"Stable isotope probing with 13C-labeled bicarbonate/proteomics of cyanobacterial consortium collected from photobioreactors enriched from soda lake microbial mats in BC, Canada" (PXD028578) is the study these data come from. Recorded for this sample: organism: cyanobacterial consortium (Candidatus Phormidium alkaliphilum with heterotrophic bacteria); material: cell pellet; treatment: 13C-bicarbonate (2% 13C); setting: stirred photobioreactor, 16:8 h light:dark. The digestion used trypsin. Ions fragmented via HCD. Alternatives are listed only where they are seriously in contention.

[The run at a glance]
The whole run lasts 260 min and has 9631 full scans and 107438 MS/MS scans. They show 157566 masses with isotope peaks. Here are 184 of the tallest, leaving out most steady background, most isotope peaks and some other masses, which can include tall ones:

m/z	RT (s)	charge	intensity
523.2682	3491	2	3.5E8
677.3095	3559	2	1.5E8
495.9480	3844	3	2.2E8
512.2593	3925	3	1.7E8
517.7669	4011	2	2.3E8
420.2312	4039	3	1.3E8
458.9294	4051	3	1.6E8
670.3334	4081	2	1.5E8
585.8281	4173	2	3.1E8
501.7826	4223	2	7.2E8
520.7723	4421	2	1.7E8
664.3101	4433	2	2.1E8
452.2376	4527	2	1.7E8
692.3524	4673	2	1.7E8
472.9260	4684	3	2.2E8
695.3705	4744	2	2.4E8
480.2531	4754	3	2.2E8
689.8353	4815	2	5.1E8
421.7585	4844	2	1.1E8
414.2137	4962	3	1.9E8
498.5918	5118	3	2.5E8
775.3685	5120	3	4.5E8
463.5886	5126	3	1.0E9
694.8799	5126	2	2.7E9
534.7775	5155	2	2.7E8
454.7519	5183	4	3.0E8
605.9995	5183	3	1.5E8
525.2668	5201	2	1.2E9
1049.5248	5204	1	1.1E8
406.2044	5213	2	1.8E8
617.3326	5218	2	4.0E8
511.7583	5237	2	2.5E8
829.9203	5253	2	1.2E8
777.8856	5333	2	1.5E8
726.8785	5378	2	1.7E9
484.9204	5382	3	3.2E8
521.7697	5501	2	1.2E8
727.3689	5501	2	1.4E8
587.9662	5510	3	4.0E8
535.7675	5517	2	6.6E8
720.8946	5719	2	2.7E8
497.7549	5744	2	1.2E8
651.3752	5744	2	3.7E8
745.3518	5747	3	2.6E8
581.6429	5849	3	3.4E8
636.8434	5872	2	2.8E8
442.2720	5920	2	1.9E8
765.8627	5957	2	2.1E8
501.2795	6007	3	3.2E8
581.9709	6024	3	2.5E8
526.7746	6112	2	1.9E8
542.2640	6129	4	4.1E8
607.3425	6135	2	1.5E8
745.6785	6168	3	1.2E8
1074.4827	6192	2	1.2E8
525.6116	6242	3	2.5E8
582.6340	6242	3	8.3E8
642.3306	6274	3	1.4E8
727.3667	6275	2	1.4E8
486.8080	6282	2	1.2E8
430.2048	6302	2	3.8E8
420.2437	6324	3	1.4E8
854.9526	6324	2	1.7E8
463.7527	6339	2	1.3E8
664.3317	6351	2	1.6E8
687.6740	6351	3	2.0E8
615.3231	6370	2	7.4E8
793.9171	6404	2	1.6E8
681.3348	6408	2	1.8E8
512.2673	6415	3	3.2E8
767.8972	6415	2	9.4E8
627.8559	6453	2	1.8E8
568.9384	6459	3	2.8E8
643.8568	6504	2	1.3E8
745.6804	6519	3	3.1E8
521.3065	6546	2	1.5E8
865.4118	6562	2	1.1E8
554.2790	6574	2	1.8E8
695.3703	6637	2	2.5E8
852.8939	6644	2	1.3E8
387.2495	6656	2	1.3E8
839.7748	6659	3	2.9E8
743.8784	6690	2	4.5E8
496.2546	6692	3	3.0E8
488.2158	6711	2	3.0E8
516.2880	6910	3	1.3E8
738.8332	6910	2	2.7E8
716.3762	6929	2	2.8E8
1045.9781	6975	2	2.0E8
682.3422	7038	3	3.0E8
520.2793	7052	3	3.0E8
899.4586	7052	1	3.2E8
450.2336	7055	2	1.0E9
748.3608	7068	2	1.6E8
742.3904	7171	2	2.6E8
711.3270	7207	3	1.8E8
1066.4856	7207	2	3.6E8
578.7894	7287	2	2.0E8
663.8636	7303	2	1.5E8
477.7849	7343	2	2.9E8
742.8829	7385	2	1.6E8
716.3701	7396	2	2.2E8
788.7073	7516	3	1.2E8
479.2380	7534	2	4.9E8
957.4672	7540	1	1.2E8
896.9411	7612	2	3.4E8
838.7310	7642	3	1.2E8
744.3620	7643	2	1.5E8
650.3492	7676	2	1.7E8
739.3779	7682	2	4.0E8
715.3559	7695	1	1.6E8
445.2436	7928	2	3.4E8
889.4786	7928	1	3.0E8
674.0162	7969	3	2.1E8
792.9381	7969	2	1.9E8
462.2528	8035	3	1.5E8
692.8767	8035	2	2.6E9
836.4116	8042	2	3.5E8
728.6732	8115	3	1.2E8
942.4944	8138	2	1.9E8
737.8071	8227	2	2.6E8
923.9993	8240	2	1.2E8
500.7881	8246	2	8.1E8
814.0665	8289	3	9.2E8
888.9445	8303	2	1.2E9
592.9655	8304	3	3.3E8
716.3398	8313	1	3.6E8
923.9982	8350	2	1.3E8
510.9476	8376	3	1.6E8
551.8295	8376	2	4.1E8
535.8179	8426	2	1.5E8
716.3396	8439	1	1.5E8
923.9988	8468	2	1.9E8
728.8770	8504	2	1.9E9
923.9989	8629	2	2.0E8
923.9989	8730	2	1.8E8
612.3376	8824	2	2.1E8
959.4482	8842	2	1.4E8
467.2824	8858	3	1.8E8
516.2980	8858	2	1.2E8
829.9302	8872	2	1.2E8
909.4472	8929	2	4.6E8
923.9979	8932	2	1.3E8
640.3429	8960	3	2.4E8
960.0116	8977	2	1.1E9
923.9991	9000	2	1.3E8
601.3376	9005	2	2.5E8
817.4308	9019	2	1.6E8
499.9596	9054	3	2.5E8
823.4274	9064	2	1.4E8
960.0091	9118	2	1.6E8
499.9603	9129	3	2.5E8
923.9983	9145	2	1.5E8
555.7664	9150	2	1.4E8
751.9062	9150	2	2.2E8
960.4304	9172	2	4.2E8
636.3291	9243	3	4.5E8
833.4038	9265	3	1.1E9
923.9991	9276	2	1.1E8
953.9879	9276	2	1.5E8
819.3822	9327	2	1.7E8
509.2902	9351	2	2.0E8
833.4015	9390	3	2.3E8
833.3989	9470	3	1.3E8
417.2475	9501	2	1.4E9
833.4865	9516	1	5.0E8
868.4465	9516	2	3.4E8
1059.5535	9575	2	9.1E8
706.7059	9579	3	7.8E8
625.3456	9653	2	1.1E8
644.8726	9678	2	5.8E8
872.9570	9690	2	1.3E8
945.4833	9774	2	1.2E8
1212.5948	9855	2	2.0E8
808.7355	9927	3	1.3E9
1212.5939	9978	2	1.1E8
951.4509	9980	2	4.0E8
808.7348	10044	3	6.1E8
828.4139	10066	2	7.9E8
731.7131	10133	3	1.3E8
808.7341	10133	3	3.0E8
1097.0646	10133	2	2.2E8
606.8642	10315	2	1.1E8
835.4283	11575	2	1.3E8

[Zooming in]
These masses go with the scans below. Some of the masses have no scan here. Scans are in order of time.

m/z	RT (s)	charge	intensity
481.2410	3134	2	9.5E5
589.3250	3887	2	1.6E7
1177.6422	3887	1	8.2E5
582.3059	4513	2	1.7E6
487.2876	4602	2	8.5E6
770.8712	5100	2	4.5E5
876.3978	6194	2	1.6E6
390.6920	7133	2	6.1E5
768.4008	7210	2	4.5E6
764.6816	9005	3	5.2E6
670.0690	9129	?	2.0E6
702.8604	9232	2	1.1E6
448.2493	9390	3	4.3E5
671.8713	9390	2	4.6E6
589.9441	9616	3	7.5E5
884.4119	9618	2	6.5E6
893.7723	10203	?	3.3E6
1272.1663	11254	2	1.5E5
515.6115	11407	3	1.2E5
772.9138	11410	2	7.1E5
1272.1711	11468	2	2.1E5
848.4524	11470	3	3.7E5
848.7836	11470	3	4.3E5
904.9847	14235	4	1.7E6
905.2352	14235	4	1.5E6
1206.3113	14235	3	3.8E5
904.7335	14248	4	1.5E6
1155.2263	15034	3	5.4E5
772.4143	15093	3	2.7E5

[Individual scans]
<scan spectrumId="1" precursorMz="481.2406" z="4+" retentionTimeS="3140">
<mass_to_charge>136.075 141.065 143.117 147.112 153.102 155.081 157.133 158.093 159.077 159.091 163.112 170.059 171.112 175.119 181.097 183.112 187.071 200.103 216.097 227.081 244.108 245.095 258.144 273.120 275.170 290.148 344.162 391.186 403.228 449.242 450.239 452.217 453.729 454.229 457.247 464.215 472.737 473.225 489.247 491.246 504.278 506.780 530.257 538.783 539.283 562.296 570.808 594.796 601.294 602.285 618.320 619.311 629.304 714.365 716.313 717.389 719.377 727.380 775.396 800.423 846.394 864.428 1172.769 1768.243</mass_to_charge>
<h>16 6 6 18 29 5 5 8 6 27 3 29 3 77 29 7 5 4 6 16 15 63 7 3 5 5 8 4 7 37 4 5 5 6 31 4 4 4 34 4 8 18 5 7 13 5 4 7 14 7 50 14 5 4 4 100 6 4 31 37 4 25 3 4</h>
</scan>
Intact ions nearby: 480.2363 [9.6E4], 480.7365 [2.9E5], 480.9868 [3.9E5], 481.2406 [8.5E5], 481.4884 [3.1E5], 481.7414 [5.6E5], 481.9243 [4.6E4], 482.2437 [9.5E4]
Ion assignments: [(158.093, "y1-NH3"), (159.077, "a2"), (175.119, "y1"), (187.071, "b2"), (453.729, "y7^2+"), (454.229, "y7^2+ isotope"), (457.247, "y8-CH4SO^2+"), (489.247, "y8^2+"), (506.780, "y9-CH4SO^2+"), (530.257, "b5"), (538.783, "y9^2+"), (539.283, "y9^2+ isotope"), (601.294, "b6"), (716.313, "b7")]
Possible identities:
#1 GEKNTADQVAVEAM[Oxidation]RER picked at isotope +2 | confident, 99%

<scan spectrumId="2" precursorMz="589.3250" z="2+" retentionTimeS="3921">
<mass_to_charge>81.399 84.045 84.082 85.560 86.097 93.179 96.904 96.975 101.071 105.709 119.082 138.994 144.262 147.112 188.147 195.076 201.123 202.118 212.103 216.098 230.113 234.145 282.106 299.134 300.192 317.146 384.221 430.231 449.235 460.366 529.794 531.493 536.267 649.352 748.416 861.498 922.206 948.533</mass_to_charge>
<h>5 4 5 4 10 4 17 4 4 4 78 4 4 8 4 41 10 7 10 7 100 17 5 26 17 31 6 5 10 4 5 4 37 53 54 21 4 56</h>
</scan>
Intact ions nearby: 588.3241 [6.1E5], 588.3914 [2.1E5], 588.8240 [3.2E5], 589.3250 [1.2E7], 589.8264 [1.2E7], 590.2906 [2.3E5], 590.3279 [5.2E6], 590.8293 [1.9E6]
Ion assignments: [(84.045, "imm Q-NH3"), (84.082, "imm K-NH3"), (86.097, "imm L/I"), (101.071, "imm Q"), (147.112, "y1"), (201.123, "SL internal"), (202.118, "a2"), (212.103, "b2-H2O"), (216.098, "QS internal"), (230.113, "b2"), (234.145, "y2"), (299.134, "b3-H2O"), (300.192, "SLV internal"), (317.146, "b3"), (430.231, "b4"), (449.235, "y4"), (529.794, "y10-H2O^2+"), (536.267, "y5"), (649.352, "y6"), (748.416, "y7"), (861.498, "y8"), (948.533, "y9")]
Possible identities:
#1 TQSLVISSQSK | confident, 99%

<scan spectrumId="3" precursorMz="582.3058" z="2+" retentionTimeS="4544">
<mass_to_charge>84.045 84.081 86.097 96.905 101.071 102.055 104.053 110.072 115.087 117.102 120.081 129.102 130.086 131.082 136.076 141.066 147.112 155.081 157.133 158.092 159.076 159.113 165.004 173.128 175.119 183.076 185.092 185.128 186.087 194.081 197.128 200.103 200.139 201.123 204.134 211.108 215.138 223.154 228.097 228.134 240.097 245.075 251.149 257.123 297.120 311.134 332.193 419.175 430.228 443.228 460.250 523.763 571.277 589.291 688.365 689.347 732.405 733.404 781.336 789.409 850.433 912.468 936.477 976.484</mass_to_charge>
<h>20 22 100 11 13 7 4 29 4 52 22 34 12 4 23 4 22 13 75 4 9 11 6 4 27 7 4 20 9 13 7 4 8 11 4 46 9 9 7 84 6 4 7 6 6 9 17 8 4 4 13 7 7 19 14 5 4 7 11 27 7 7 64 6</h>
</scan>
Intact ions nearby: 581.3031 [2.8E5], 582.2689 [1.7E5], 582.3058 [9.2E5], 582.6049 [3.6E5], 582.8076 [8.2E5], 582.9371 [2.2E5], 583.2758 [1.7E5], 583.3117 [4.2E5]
Ion assignments: [(84.045, "imm E-H2O"), (84.081, "imm K-NH3"), (101.071, "imm Q"), (102.055, "imm E"), (120.081, "imm F"), (129.102, "y1-H2O"), (130.086, "y1-NH3"), (147.112, "y1"), (200.139, "a2"), (211.108, "b2-NH3"), (228.134, "b2"), (332.193, "y3"), (443.228, "y4-NH3"), (460.250, "y4"), (523.763, "y9-H2O^2+"), (571.277, "y5-H2O"), (589.291, "y5"), (688.365, "y6"), (789.409, "y7"), (936.477, "y8")]
Possible identities:
#1 VQFTVEQGQK | confident, 99%

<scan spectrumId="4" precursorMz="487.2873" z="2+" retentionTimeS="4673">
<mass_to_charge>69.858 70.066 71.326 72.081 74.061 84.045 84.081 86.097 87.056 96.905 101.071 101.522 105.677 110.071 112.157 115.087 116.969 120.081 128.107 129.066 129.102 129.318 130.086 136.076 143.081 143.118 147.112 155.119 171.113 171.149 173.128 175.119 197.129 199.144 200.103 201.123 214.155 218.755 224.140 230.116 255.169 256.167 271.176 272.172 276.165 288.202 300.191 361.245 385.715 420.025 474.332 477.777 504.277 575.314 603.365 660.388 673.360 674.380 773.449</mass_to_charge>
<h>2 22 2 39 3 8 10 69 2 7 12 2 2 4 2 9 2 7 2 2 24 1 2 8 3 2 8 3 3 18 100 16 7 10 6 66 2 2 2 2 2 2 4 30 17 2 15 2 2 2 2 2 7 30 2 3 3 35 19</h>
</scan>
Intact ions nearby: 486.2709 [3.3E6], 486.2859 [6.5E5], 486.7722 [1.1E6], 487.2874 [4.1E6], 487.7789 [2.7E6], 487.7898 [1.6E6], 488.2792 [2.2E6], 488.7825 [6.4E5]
Ion assignments: [(72.081, "imm V"), (74.061, "a1"), (84.045, "imm E-H2O"), (143.118, "VA-CO internal"), (171.113, "VA internal"), (171.149, "VV-CO internal"), (173.128, "a2"), (175.119, "y1"), (199.144, "VV internal"), (201.123, "b2"), (276.165, "y2"), (300.191, "b3"), (504.277, "y4"), (575.314, "y5"), (674.380, "y6"), (773.449, "y7")]
Possible identities:
#1 TVVVAVETR | confident, 99%

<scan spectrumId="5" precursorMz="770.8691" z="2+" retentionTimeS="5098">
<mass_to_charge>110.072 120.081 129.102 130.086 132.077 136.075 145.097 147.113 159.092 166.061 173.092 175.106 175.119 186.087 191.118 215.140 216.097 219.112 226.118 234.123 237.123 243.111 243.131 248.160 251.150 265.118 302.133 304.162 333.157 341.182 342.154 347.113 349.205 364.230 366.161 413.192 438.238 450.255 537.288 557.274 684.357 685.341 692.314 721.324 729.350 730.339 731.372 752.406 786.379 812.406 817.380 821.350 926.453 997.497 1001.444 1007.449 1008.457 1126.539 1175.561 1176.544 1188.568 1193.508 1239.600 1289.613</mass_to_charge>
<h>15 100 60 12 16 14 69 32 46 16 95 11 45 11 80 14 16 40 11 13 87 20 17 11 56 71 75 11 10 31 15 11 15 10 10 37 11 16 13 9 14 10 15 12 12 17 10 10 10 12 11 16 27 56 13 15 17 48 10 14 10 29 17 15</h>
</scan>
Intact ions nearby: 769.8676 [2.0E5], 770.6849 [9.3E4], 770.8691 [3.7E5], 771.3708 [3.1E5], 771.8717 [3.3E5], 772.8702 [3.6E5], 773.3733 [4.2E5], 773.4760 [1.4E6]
Ion assignments: [(120.081, "imm F"), (129.102, "y1-H2O"), (130.086, "y1-NH3"), (145.097, "a2"), (147.113, "y1"), (173.092, "b2"), (248.160, "y2"), (302.133, "b3"), (349.205, "y3"), (450.255, "y4"), (537.288, "y5"), (684.357, "y6"), (729.350, "b7"), (812.406, "y7"), (926.453, "y8"), (997.497, "y9"), (1126.539, "y10"), (1239.600, "y11")]
Possible identities:
#1 TAELEANQFSTTTK | fairly confident, 90%

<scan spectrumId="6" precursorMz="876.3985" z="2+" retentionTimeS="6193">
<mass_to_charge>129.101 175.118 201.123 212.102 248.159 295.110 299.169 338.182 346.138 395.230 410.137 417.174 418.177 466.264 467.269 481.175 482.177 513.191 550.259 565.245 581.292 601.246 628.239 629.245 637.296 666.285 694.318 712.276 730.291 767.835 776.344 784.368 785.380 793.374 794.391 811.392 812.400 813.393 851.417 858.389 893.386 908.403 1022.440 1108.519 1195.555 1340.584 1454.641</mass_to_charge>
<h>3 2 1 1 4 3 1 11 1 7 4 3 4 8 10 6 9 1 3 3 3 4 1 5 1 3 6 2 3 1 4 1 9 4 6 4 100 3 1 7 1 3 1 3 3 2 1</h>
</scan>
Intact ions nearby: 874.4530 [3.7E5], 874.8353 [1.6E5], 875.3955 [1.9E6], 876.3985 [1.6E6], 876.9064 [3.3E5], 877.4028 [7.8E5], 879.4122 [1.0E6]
Ion assignments: [(175.118, "y1"), (201.123, "b2"), (338.182, "y2"), (550.259, "y4"), (637.296, "y5"), (694.318, "y6"), (767.835, "y14-NH3^2+"), (776.344, "y14^2+"), (793.374, "y7"), (908.403, "y8"), (1022.440, "y9"), (1340.584, "y12"), (1454.641, "y13")]
Possible identities:
#1 LSPNGNFNDVGSPDYR | fairly confident, 90%

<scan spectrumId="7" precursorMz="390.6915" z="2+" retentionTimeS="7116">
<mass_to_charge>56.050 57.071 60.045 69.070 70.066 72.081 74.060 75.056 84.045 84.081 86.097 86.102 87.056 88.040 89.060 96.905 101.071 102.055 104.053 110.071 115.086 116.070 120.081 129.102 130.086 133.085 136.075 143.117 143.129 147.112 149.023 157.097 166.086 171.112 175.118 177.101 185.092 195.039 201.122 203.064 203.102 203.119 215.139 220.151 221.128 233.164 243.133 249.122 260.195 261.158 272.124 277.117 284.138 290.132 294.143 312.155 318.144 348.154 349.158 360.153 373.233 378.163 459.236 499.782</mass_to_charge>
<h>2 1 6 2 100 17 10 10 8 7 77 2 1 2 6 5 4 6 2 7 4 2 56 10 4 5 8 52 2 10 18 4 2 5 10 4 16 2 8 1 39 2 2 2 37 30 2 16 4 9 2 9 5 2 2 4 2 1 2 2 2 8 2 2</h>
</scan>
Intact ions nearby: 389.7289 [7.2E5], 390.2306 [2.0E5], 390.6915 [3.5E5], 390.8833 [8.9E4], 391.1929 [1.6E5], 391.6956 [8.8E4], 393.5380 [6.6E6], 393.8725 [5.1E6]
Ion assignments: [(60.045, "imm S"), (70.066, "imm P"), (74.060, "a1"), (84.045, "imm E-H2O"), (86.097, "imm L/I"), (88.040, "y1-H2O"), (102.055, "imm E"), (120.081, "imm F"), (185.092, "y2-H2O"), (201.122, "LS internal"), (203.102, "y2"), (215.139, "EL-CO internal"), (221.128, "a2"), (243.133, "EL internal"), (249.122, "b2"), (272.124, "y3-H2O"), (277.117, "FE internal"), (290.132, "y3"), (360.153, "b3-H2O"), (378.163, "b3")]
Possible identities:
#1 TFELSPS | leaning, 80%

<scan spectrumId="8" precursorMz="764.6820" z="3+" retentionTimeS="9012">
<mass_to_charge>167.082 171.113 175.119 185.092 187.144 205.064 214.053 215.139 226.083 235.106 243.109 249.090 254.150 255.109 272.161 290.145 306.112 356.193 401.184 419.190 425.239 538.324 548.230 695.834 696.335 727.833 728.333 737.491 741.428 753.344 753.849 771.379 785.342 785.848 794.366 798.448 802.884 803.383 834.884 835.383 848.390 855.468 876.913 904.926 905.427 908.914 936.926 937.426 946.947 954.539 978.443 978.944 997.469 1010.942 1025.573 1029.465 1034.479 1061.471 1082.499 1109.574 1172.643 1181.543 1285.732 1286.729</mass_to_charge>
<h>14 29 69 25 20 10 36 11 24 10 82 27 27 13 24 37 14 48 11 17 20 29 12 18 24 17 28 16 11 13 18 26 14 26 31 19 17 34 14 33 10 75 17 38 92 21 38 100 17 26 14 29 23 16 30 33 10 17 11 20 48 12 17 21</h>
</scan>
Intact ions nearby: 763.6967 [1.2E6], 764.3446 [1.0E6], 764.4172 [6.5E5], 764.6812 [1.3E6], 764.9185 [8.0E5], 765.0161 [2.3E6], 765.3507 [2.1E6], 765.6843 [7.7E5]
Ion assignments: [(171.113, "b2"), (175.119, "y1"), (254.150, "b3-H2O"), (272.161, "b3"), (290.145, "y2"), (401.184, "b4-H2O"), (548.230, "y4"), (727.833, "y11^2+"), (728.333, "y11^2+ isotope"), (785.342, "y12^2+"), (785.848, "y12^2+ isotope"), (834.884, "y13^2+"), (835.383, "y13^2+ isotope"), (936.926, "b16^2+"), (937.426, "b16^2+ isotope")]
Possible identities:
#1 GITM[Oxidation]GFVDLMREDYVEEDR picked at isotope +1 | confident, 99%

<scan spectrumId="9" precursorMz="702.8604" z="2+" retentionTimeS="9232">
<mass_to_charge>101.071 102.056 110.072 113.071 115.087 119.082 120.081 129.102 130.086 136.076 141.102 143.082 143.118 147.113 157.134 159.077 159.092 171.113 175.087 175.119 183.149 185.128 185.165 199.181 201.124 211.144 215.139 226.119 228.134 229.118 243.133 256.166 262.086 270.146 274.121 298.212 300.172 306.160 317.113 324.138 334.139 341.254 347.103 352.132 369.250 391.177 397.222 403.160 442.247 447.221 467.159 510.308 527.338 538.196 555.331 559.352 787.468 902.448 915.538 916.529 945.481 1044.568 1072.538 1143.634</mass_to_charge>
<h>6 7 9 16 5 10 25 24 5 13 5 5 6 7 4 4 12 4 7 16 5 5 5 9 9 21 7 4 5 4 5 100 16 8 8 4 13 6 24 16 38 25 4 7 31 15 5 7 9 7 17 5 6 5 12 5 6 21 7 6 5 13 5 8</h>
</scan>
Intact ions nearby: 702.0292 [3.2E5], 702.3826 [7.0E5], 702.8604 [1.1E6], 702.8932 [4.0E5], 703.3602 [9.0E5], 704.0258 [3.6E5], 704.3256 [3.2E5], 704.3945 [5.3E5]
Ion assignments: [(102.056, "imm E"), (175.119, "y1"), (262.086, "b2"), (559.352, "y5"), (787.468, "y7"), (1044.568, "y10"), (1072.538, "b10"), (1143.634, "y11")]
Possible identities:
#1 TC[Carbamidomethyl]VEGALDLLASR | fairly confident, 90%

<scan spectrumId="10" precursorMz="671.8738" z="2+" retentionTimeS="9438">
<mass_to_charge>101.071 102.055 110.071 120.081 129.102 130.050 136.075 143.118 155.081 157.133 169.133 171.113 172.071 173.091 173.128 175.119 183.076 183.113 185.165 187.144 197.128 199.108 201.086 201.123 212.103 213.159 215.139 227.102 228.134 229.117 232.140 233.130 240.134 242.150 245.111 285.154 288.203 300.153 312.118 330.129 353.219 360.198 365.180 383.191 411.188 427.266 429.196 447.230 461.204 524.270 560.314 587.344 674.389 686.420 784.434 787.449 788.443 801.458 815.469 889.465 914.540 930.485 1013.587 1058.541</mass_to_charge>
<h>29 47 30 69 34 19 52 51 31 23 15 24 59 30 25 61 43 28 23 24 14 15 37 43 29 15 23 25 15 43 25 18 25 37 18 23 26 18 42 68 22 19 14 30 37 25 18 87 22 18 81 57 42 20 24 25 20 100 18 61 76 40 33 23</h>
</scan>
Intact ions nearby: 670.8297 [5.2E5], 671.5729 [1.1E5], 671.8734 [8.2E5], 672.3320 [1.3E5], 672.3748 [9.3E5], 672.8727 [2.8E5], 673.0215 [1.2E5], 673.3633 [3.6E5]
Ion assignments: [(101.071, "imm Q"), (102.055, "a1"), (173.091, "a2"), (175.119, "y1"), (183.076, "b2-H2O"), (201.086, "b2"), (232.140, "y2"), (300.153, "AEV internal"), (312.118, "b3-H2O"), (330.129, "b3"), (360.198, "y3"), (411.188, "b4-H2O"), (429.196, "b4"), (447.230, "y4"), (524.270, "b5-H2O"), (560.314, "y5"), (784.434, "y7-NH3"), (801.458, "y7"), (914.540, "y8")]
Possible identities:
#1 EAEVLQLLSQGR | fairly confident, 90%

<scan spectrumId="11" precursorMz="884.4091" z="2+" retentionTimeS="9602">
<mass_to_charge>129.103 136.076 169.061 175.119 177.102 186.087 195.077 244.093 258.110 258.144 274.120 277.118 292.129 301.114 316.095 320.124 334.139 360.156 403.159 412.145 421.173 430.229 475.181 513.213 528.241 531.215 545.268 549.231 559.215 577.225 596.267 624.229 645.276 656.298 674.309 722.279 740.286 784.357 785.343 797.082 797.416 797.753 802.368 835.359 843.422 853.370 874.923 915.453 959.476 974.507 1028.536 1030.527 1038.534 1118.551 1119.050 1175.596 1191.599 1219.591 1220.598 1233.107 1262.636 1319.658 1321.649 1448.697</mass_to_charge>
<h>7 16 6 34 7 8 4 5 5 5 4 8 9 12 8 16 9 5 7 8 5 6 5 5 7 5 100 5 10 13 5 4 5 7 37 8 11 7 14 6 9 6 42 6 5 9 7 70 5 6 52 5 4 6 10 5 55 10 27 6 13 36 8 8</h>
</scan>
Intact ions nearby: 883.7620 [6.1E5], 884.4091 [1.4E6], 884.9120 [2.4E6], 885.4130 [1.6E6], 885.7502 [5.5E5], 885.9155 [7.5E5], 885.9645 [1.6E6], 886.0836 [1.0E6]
Ion assignments: [(136.076, "imm Y"), (175.119, "y1"), (258.110, "QE internal"), (277.118, "FE internal"), (292.129, "a3"), (320.124, "b3"), (334.139, "GFE internal"), (421.173, "EGAY internal"), (528.241, "y5-NH3"), (545.268, "y5"), (549.231, "a6"), (559.215, "b6-H2O"), (577.225, "b6"), (656.298, "y6-H2O"), (674.309, "y6"), (722.279, "b7-H2O"), (740.286, "b7"), (784.357, "y7-H2O"), (785.343, "y7-NH3"), (802.368, "y7"), (835.359, "b8-H2O"), (853.370, "b8"), (915.453, "y8"), (1028.536, "y9"), (1191.599, "y10"), (1262.636, "y11"), (1319.658, "y12"), (1448.697, "y13")]
Possible identities:
#1 DGFEGAYLLQEPGTDR | confident, 99%

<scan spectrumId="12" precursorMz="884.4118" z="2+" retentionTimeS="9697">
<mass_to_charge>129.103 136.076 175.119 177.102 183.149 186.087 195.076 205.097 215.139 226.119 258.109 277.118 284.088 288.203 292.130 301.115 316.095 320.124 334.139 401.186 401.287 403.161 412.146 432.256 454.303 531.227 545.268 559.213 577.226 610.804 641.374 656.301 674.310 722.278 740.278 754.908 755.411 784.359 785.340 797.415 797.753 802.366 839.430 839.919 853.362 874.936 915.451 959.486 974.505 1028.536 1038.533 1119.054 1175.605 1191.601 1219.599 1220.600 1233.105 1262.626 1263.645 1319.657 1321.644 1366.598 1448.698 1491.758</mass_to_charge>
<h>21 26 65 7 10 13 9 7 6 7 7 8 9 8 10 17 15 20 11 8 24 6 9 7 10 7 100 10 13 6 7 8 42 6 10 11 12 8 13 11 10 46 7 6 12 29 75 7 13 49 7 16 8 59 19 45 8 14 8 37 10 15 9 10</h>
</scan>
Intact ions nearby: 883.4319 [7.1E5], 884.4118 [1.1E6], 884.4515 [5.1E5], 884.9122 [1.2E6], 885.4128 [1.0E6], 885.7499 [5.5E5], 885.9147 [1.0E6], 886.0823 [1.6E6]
Same precursor as scan 11, but 2 min later. Recurring here: scan 11's y6, y7, y8, y9, y10, y11, y12 and y13.
Ion assignments: [(136.076, "imm Y"), (175.119, "y1"), (177.102, "GF-CO internal"), (205.097, "GF internal"), (258.109, "QE internal"), (277.118, "FE internal"), (292.130, "a3"), (320.124, "b3"), (334.139, "GFE internal"), (545.268, "y5"), (559.213, "b6-H2O"), (577.226, "b6"), (656.301, "y6-H2O"), (674.310, "y6"), (722.278, "b7-H2O"), (784.359, "y7-H2O"), (785.340, "y7-NH3"), (802.366, "y7"), (915.451, "y8"), (1028.536, "y9"), (1191.601, "y10"), (1262.626, "y11"), (1319.657, "y12"), (1448.698, "y13")]
Possible identities:
#1 DGFEGAYLLQEPGTDR | confident, 99%

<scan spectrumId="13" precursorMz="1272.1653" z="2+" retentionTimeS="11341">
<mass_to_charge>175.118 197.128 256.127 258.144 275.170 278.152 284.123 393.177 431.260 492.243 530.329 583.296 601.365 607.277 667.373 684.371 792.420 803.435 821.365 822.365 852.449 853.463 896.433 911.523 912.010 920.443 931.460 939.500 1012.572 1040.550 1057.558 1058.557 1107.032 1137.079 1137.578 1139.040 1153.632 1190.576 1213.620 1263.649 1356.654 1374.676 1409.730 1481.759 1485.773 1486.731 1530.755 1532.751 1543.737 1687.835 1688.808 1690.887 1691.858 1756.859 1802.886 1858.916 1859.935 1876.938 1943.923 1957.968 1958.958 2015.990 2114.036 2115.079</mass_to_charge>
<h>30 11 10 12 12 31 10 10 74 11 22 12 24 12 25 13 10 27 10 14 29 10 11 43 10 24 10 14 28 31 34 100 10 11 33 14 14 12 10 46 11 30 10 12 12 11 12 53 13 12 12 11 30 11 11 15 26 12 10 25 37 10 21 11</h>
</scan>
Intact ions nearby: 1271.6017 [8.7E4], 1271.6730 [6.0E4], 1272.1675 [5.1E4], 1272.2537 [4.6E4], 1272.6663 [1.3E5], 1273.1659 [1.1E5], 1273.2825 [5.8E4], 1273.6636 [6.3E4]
Ion assignments: [(278.152, "y2"), (284.123, "PGE internal"), (393.177, "y3"), (492.243, "y4"), (607.277, "y5"), (667.373, "b7"), (803.435, "b16-H2O^2+"), (821.365, "y7"), (852.449, "b9"), (853.463, "b17-NH3^2+"), (911.523, "b18^2+"), (920.443, "y8"), (1137.079, "y21^2+"), (1190.576, "b23-NH3^2+"), (1263.649, "precursor-NH3^2+"), (1691.858, "y15"), (1802.886, "y16-NH3"), (1858.916, "y17-H2O"), (1859.935, "y17-NH3"), (1876.938, "y17")]
Possible identities:
#1 AAKPGEIGQPLYN[Deamidated]LAVVVDDVDMK | leaning, 75%
#2 AAKPGEIGQPLYNLAVVVDDVDMK picked at isotope +1 | doubtful, 10%
The 1 Da shift has two readings: isotope or deamidation.

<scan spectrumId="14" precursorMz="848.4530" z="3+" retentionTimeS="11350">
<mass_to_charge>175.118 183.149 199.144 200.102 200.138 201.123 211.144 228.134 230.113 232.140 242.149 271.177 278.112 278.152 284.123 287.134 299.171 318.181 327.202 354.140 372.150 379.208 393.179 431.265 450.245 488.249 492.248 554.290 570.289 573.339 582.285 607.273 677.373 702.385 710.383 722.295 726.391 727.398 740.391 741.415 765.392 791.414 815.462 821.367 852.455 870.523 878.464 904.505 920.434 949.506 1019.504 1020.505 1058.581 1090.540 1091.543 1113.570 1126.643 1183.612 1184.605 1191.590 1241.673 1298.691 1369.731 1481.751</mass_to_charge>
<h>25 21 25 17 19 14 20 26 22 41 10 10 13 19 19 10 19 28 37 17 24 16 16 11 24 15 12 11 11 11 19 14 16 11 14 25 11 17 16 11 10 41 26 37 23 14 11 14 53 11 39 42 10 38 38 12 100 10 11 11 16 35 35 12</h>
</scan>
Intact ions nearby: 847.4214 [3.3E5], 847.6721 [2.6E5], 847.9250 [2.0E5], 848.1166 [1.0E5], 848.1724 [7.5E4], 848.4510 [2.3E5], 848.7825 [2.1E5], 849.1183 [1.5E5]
Ion assignments: [(271.177, "b3"), (278.152, "y2"), (284.123, "PGE internal"), (299.171, "IGQ internal"), (393.179, "y3"), (488.249, "PLYN internal"), (492.248, "y4"), (554.290, "b6"), (582.285, "PGEIGQ internal"), (607.273, "y5"), (722.295, "y6"), (821.367, "y7"), (852.455, "b9"), (920.434, "y8"), (949.506, "b10"), (1019.504, "y9"), (1020.505, "y9 isotope"), (1090.540, "y10"), (1091.543, "y10 isotope")]
Possible identities:
#1 AAKPGEIGQPLYNLAVVVDDVDMK picked at isotope +1 | fairly confident, 85%

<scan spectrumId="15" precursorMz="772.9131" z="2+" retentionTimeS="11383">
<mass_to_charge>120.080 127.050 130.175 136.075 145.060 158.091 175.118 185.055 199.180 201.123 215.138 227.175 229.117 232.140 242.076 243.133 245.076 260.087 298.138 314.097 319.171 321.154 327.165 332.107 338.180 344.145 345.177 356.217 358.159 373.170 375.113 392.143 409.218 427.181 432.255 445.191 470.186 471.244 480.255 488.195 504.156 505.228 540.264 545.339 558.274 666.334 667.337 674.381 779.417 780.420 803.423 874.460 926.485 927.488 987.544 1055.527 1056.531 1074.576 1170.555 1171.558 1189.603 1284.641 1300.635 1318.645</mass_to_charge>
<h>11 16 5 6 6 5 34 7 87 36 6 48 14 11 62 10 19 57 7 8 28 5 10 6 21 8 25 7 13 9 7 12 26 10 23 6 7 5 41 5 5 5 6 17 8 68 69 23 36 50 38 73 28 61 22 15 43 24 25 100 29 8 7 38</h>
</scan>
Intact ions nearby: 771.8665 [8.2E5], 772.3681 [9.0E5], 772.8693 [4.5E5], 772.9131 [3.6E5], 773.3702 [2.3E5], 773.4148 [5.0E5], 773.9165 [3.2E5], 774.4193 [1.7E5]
Ion assignments: [(158.091, "y1-NH3"), (175.118, "y1"), (199.180, "a2"), (227.175, "b2"), (232.140, "y2"), (314.097, "EDS-H2O internal"), (319.171, "y3"), (332.107, "EDS internal"), (356.217, "b3"), (358.159, "LED internal"), (432.255, "y4"), (445.191, "LEDS internal"), (471.244, "b4"), (540.264, "b5-H2O"), (545.339, "y5"), (558.274, "b5"), (674.381, "y6"), (803.423, "y7"), (874.460, "y8"), (987.544, "y9"), (1074.576, "y10"), (1189.603, "y11"), (1300.635, "y12-H2O"), (1318.645, "y12")]
Possible identities:
#1 LLEDSLAEEILSGR | confident, 99%

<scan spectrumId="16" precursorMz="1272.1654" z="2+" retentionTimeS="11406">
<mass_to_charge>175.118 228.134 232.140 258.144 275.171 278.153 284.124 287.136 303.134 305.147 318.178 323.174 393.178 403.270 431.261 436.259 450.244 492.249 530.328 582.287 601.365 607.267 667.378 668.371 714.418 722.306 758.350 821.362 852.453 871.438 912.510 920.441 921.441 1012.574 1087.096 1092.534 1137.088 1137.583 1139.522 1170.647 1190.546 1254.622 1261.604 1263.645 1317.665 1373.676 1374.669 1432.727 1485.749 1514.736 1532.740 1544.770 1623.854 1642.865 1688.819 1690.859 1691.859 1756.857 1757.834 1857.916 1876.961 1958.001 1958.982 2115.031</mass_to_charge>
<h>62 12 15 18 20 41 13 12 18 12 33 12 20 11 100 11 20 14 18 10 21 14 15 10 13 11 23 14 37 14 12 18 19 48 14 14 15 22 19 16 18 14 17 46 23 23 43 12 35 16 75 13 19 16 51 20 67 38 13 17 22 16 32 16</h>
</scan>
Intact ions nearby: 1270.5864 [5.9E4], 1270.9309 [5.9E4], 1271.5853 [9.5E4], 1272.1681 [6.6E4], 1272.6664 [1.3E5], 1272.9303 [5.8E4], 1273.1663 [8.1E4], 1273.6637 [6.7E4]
Ion assignments: [(278.153, "y2"), (393.178, "y3"), (492.249, "y4"), (607.267, "y5"), (667.378, "b7"), (722.306, "y6"), (821.362, "y7"), (852.453, "b9"), (920.441, "y8"), (921.441, "y8 isotope"), (1317.665, "y12"), (1690.859, "y15"), (1691.859, "y15 isotope"), (1857.916, "y17-H2O")]
Possible identities:
#1 AAKPGEIGQPLYNLAVVVDDVDMK picked at isotope +1 | fairly confident, 85%

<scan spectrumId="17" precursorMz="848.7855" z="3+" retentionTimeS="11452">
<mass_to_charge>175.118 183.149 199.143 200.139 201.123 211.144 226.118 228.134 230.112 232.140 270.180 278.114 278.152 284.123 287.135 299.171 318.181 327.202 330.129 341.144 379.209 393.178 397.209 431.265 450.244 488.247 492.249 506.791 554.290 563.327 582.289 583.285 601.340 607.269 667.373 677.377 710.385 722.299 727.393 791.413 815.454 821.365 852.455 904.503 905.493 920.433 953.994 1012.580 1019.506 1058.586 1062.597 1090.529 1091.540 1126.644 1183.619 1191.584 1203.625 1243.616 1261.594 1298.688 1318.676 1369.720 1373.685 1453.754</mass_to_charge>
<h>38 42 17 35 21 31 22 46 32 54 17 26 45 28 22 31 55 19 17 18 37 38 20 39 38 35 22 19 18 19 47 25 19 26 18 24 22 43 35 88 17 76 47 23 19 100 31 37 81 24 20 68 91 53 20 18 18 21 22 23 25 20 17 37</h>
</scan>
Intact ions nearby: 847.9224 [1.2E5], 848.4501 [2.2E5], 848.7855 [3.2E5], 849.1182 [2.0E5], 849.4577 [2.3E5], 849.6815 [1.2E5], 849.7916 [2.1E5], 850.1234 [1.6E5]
Ion assignments: [(270.180, "AVV internal"), (278.152, "y2"), (284.123, "PGE internal"), (299.171, "IGQ internal"), (330.129, "VDD internal"), (393.178, "y3"), (397.209, "PGEI internal"), (488.247, "PLYN internal"), (492.249, "y4"), (554.290, "b6"), (582.289, "PGEIGQ internal"), (607.269, "y5"), (667.373, "b7"), (722.299, "y6"), (821.365, "y7"), (852.455, "b9"), (920.433, "y8"), (1019.506, "y9"), (1062.597, "b11"), (1090.529, "y10"), (1091.540, "y10 isotope"), (1203.625, "y11")]
Possible identities:
#1 AAKPGEIGQPLYNLAVVVDDVDMK picked at isotope +2 | fairly confident, 90%
#2 AAKPGEIGQPLYN[Deamidated]LAVVVDDVDMK picked at isotope +1 | doubtful, 10%
The 1 Da shift has two readings: isotope or deamidation.

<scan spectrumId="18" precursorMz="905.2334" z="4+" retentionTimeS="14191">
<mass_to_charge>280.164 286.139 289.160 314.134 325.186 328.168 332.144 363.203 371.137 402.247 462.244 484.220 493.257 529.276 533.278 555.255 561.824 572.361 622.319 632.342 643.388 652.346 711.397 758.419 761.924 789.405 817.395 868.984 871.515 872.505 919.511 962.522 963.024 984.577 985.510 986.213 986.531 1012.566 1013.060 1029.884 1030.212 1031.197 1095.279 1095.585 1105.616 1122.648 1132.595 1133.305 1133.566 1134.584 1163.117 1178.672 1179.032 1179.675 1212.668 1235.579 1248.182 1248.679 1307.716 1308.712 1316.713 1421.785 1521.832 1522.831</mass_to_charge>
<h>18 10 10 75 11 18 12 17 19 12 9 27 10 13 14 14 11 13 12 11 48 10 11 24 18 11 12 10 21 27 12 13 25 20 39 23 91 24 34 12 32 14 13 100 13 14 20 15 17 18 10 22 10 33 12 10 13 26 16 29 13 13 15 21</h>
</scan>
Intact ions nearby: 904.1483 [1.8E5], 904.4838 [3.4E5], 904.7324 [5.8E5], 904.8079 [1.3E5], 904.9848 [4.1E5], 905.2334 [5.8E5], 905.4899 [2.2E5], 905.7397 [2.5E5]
Ion assignments: [(286.139, "AVD internal"), (289.160, "y2"), (314.134, "b3-H2O"), (332.144, "b3"), (402.247, "y3"), (572.361, "y5"), (643.388, "y6"), (758.419, "y7"), (871.515, "y8"), (984.577, "y9"), (1030.212, "y29^3+"), (1095.585, "y31^3+"), (1178.672, "y11"), (1179.675, "y11 isotope")]
Possible identities:
#1 TTEPVM[Oxidation]PN[Deamidated]VHAVDSVVSTTITLKGHLLDAGIINR picked at isotope +2 | leaning, 70%
#2 TTEPVM[Oxidation]PNVHAVDSVVSTTITLKGHLLDAGIINR picked at isotope +3 | doubtful, 15%
The 1 Da shift has two readings: isotope or deamidation.

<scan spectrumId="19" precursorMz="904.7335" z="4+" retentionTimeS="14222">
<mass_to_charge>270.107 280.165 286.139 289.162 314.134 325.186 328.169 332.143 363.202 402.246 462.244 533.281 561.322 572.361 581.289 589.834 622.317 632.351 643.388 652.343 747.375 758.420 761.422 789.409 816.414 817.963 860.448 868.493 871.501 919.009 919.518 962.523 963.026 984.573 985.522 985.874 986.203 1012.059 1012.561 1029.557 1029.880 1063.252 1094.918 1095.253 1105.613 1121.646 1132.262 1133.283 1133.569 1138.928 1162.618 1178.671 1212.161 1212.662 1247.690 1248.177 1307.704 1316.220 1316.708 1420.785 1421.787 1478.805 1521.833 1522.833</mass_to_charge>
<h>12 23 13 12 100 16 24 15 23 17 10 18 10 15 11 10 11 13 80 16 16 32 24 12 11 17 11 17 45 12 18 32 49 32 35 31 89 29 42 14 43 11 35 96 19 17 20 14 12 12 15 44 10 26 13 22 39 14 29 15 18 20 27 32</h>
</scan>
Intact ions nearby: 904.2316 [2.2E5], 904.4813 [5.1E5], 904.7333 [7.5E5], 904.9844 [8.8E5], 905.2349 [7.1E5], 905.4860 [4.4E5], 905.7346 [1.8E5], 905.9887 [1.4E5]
Ion assignments: [(286.139, "AVD internal"), (289.162, "y2"), (314.134, "b3-H2O"), (332.143, "b3"), (402.246, "y3"), (561.322, "y10^2+"), (572.361, "y5"), (589.834, "y11^2+"), (643.388, "y6"), (758.420, "y7"), (871.501, "y8"), (984.573, "y9"), (1063.252, "y30^3+"), (1121.646, "y10"), (1178.671, "y11")]
Possible identities:
#1 TTEPVM[Oxidation]PN[Deamidated]VHAVDSVVSTTITLKGHLLDAGIINR | doubtful, 20%
#2 TTEPVM[Oxidation]PNVHAVDSVVSTTITLKGHLLDAGIINR picked at isotope +1 | doubtful, 20%
The 1 Da shift has two readings: isotope or deamidation.

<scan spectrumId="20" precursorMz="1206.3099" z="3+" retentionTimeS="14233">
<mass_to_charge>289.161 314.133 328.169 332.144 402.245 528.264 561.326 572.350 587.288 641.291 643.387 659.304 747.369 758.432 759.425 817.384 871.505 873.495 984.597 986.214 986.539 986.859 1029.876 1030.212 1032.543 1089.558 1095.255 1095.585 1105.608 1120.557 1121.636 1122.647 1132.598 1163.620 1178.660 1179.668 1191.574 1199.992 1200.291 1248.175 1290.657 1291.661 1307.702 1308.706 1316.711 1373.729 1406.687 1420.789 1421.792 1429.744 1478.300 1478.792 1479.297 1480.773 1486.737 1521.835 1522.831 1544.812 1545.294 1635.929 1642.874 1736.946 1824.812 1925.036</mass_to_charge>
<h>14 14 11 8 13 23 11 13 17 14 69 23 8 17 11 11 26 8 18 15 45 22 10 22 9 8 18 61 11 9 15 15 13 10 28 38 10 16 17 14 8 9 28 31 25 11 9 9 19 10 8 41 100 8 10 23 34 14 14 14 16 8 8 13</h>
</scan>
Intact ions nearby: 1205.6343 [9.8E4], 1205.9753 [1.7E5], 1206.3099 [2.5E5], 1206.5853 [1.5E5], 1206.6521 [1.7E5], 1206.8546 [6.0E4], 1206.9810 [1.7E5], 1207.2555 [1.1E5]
Ion assignments: [(289.161, "y2"), (314.133, "b3-H2O"), (332.144, "b3"), (402.245, "y3"), (528.264, "b5"), (561.326, "y10^2+"), (572.350, "y5"), (643.387, "y6"), (871.505, "y8"), (1095.585, "y31^3+"), (1121.636, "y10"), (1122.647, "y10 isotope"), (1178.660, "y11"), (1179.668, "y11 isotope"), (1200.291, "precursor-NH3^3+"), (1429.744, "b27^2+"), (1544.812, "y29^2+"), (1642.874, "y31^2+")]
Possible identities:
#1 TTEPVM[Oxidation]PN[Deamidated]VHAVDSVVSTTITLKGHLLDAGIINR picked at isotope +1 | leaning, 80%
#2 TTEPVMPNVH[Oxidation]AVDSVVSTTITLKGHLLDAGIINR picked at isotope +2 | doubtful, 5%

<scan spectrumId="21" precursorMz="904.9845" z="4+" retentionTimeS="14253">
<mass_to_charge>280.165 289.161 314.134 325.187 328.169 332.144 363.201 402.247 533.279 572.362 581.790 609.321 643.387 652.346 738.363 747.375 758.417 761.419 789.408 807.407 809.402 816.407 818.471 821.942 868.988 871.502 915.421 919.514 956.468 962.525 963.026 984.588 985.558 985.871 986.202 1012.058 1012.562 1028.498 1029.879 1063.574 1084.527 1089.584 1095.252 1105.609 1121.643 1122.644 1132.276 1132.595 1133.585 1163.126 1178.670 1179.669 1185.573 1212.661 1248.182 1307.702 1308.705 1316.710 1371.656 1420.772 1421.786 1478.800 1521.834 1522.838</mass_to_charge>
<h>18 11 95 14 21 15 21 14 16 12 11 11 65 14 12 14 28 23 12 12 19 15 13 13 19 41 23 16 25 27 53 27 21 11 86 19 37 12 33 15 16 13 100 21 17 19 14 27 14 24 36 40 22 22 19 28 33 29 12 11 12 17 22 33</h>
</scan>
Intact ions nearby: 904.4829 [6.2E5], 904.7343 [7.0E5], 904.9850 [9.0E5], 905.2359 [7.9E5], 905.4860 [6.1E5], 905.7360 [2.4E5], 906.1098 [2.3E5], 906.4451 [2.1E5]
Ion assignments: [(289.161, "y2"), (314.134, "b3-H2O"), (332.144, "b3"), (402.247, "y3"), (572.362, "y5"), (643.387, "y6"), (758.417, "y7"), (871.502, "y8"), (984.588, "y9"), (1029.879, "y29^3+"), (1095.252, "y31^3+"), (1121.643, "y10"), (1122.644, "y10 isotope"), (1178.670, "y11"), (1179.669, "y11 isotope"), (1420.772, "b27-NH3^2+")]
Possible identities:
#1 TTEPVM[Oxidation]PNVHAVDSVVSTTITLKGHLLDAGIINR picked at isotope +2 | tentative, 50%
#2 TTEPVM[Oxidation]PN[Deamidated]VHAVDSVVSTTITLKGHLLDAGIINR picked at isotope +1 | tentative, 40%
The 1 Da shift has two readings: isotope or deamidation.

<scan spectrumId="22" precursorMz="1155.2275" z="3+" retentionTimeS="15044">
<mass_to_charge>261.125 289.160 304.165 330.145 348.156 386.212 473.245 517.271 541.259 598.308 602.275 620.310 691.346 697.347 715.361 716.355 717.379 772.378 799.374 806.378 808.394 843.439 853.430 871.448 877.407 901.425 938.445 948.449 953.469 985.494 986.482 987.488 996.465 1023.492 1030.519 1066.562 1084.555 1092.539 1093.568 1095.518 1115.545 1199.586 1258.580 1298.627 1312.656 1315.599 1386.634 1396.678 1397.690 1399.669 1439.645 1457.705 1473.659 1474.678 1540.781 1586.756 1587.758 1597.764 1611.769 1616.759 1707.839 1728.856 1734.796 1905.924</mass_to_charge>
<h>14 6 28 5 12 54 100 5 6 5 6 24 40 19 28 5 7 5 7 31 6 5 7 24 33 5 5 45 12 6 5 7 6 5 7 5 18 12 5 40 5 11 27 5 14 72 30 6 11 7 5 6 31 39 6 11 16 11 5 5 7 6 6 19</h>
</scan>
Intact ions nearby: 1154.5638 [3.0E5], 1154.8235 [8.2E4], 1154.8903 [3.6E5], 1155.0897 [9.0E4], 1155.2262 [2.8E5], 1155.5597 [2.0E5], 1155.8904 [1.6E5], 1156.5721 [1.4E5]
Ion assignments: no ion series assigned
Possible identities: unknown

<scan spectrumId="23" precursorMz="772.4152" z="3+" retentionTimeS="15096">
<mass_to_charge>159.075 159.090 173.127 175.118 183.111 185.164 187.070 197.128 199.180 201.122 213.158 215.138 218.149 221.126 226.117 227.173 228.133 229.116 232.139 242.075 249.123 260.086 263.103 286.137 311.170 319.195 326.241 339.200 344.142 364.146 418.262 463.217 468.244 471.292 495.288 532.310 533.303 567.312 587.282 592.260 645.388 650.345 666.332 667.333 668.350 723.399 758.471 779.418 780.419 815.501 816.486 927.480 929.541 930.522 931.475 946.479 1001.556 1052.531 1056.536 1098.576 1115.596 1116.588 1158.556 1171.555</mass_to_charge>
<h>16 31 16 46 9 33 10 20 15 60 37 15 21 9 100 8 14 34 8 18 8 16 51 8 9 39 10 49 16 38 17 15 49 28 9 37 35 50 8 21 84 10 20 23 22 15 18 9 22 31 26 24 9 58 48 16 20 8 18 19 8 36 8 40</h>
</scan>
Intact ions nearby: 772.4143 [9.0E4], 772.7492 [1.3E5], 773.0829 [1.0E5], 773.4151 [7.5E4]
Ion assignments: [(201.122, "y2-NH3"), (218.149, "y2"), (286.137, "N[Deamidated]GI internal"), (319.195, "y3"), (339.200, "PQI internal"), (344.142, "DID internal"), (364.146, "TFD internal"), (418.262, "y4"), (463.217, "VTFD internal"), (468.244, "PQIE internal"), (495.288, "b5"), (532.310, "y5"), (567.312, "PQIEV internal"), (645.388, "y6"), (723.399, "b7"), (758.471, "y7"), (815.501, "y8"), (930.522, "y9"), (1001.556, "y10"), (1098.576, "y11-H2O"), (1116.588, "y11")]
Possible identities:
#1 GVPQIEVTFDIDAN[Deamidated]GILNVTAK | fairly confident, 90%

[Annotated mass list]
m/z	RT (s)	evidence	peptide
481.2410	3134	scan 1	GEKNTADQVAVEAM[Oxidation]RER picked at isotope +2
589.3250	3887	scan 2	TQSLVISSQSK
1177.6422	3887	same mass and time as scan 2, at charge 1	TQSLVISSQSK
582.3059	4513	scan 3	VQFTVEQGQK
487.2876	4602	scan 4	TVVVAVETR
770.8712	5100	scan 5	TAELEANQFSTTTK
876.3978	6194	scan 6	LSPNGNFNDVGSPDYR
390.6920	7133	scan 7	TFELSPS (uncertain)
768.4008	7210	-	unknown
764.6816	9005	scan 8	GITM[Oxidation]GFVDLMREDYVEEDR picked at isotope +1
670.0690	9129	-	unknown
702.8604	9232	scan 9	TC[Carbamidomethyl]VEGALDLLASR
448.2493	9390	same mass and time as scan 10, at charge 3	EAEVLQLLSQGR
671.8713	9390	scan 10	EAEVLQLLSQGR
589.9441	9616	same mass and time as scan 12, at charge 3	DGFEGAYLLQEPGTDR
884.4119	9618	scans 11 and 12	DGFEGAYLLQEPGTDR
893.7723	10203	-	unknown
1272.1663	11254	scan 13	AAKPGEIGQPLYN[Deamidated]LAVVVDDVDMK (uncertain)
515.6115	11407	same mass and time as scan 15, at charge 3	LLEDSLAEEILSGR
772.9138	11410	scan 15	LLEDSLAEEILSGR
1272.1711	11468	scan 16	AAKPGEIGQPLYNLAVVVDDVDMK picked at isotope +1
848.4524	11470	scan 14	AAKPGEIGQPLYNLAVVVDDVDMK picked at isotope +1
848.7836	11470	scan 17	AAKPGEIGQPLYNLAVVVDDVDMK picked at isotope +2
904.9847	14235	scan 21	TTEPVM[Oxidation]PNVHAVDSVVSTTITLKGHLLDAGIINR picked at isotope +2 (uncertain)
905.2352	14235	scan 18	TTEPVM[Oxidation]PN[Deamidated]VHAVDSVVSTTITLKGHLLDAGIINR picked at isotope +2 (uncertain)
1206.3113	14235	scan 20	TTEPVM[Oxidation]PN[Deamidated]VHAVDSVVSTTITLKGHLLDAGIINR picked at isotope +1 (modification uncertain)
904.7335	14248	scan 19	TTEPVM[Oxidation]PN[Deamidated]VHAVDSVVSTTITLKGHLLDAGIINR (only a guess)
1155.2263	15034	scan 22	unknown
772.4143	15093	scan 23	GVPQIEVTFDIDAN[Deamidated]GILNVTAK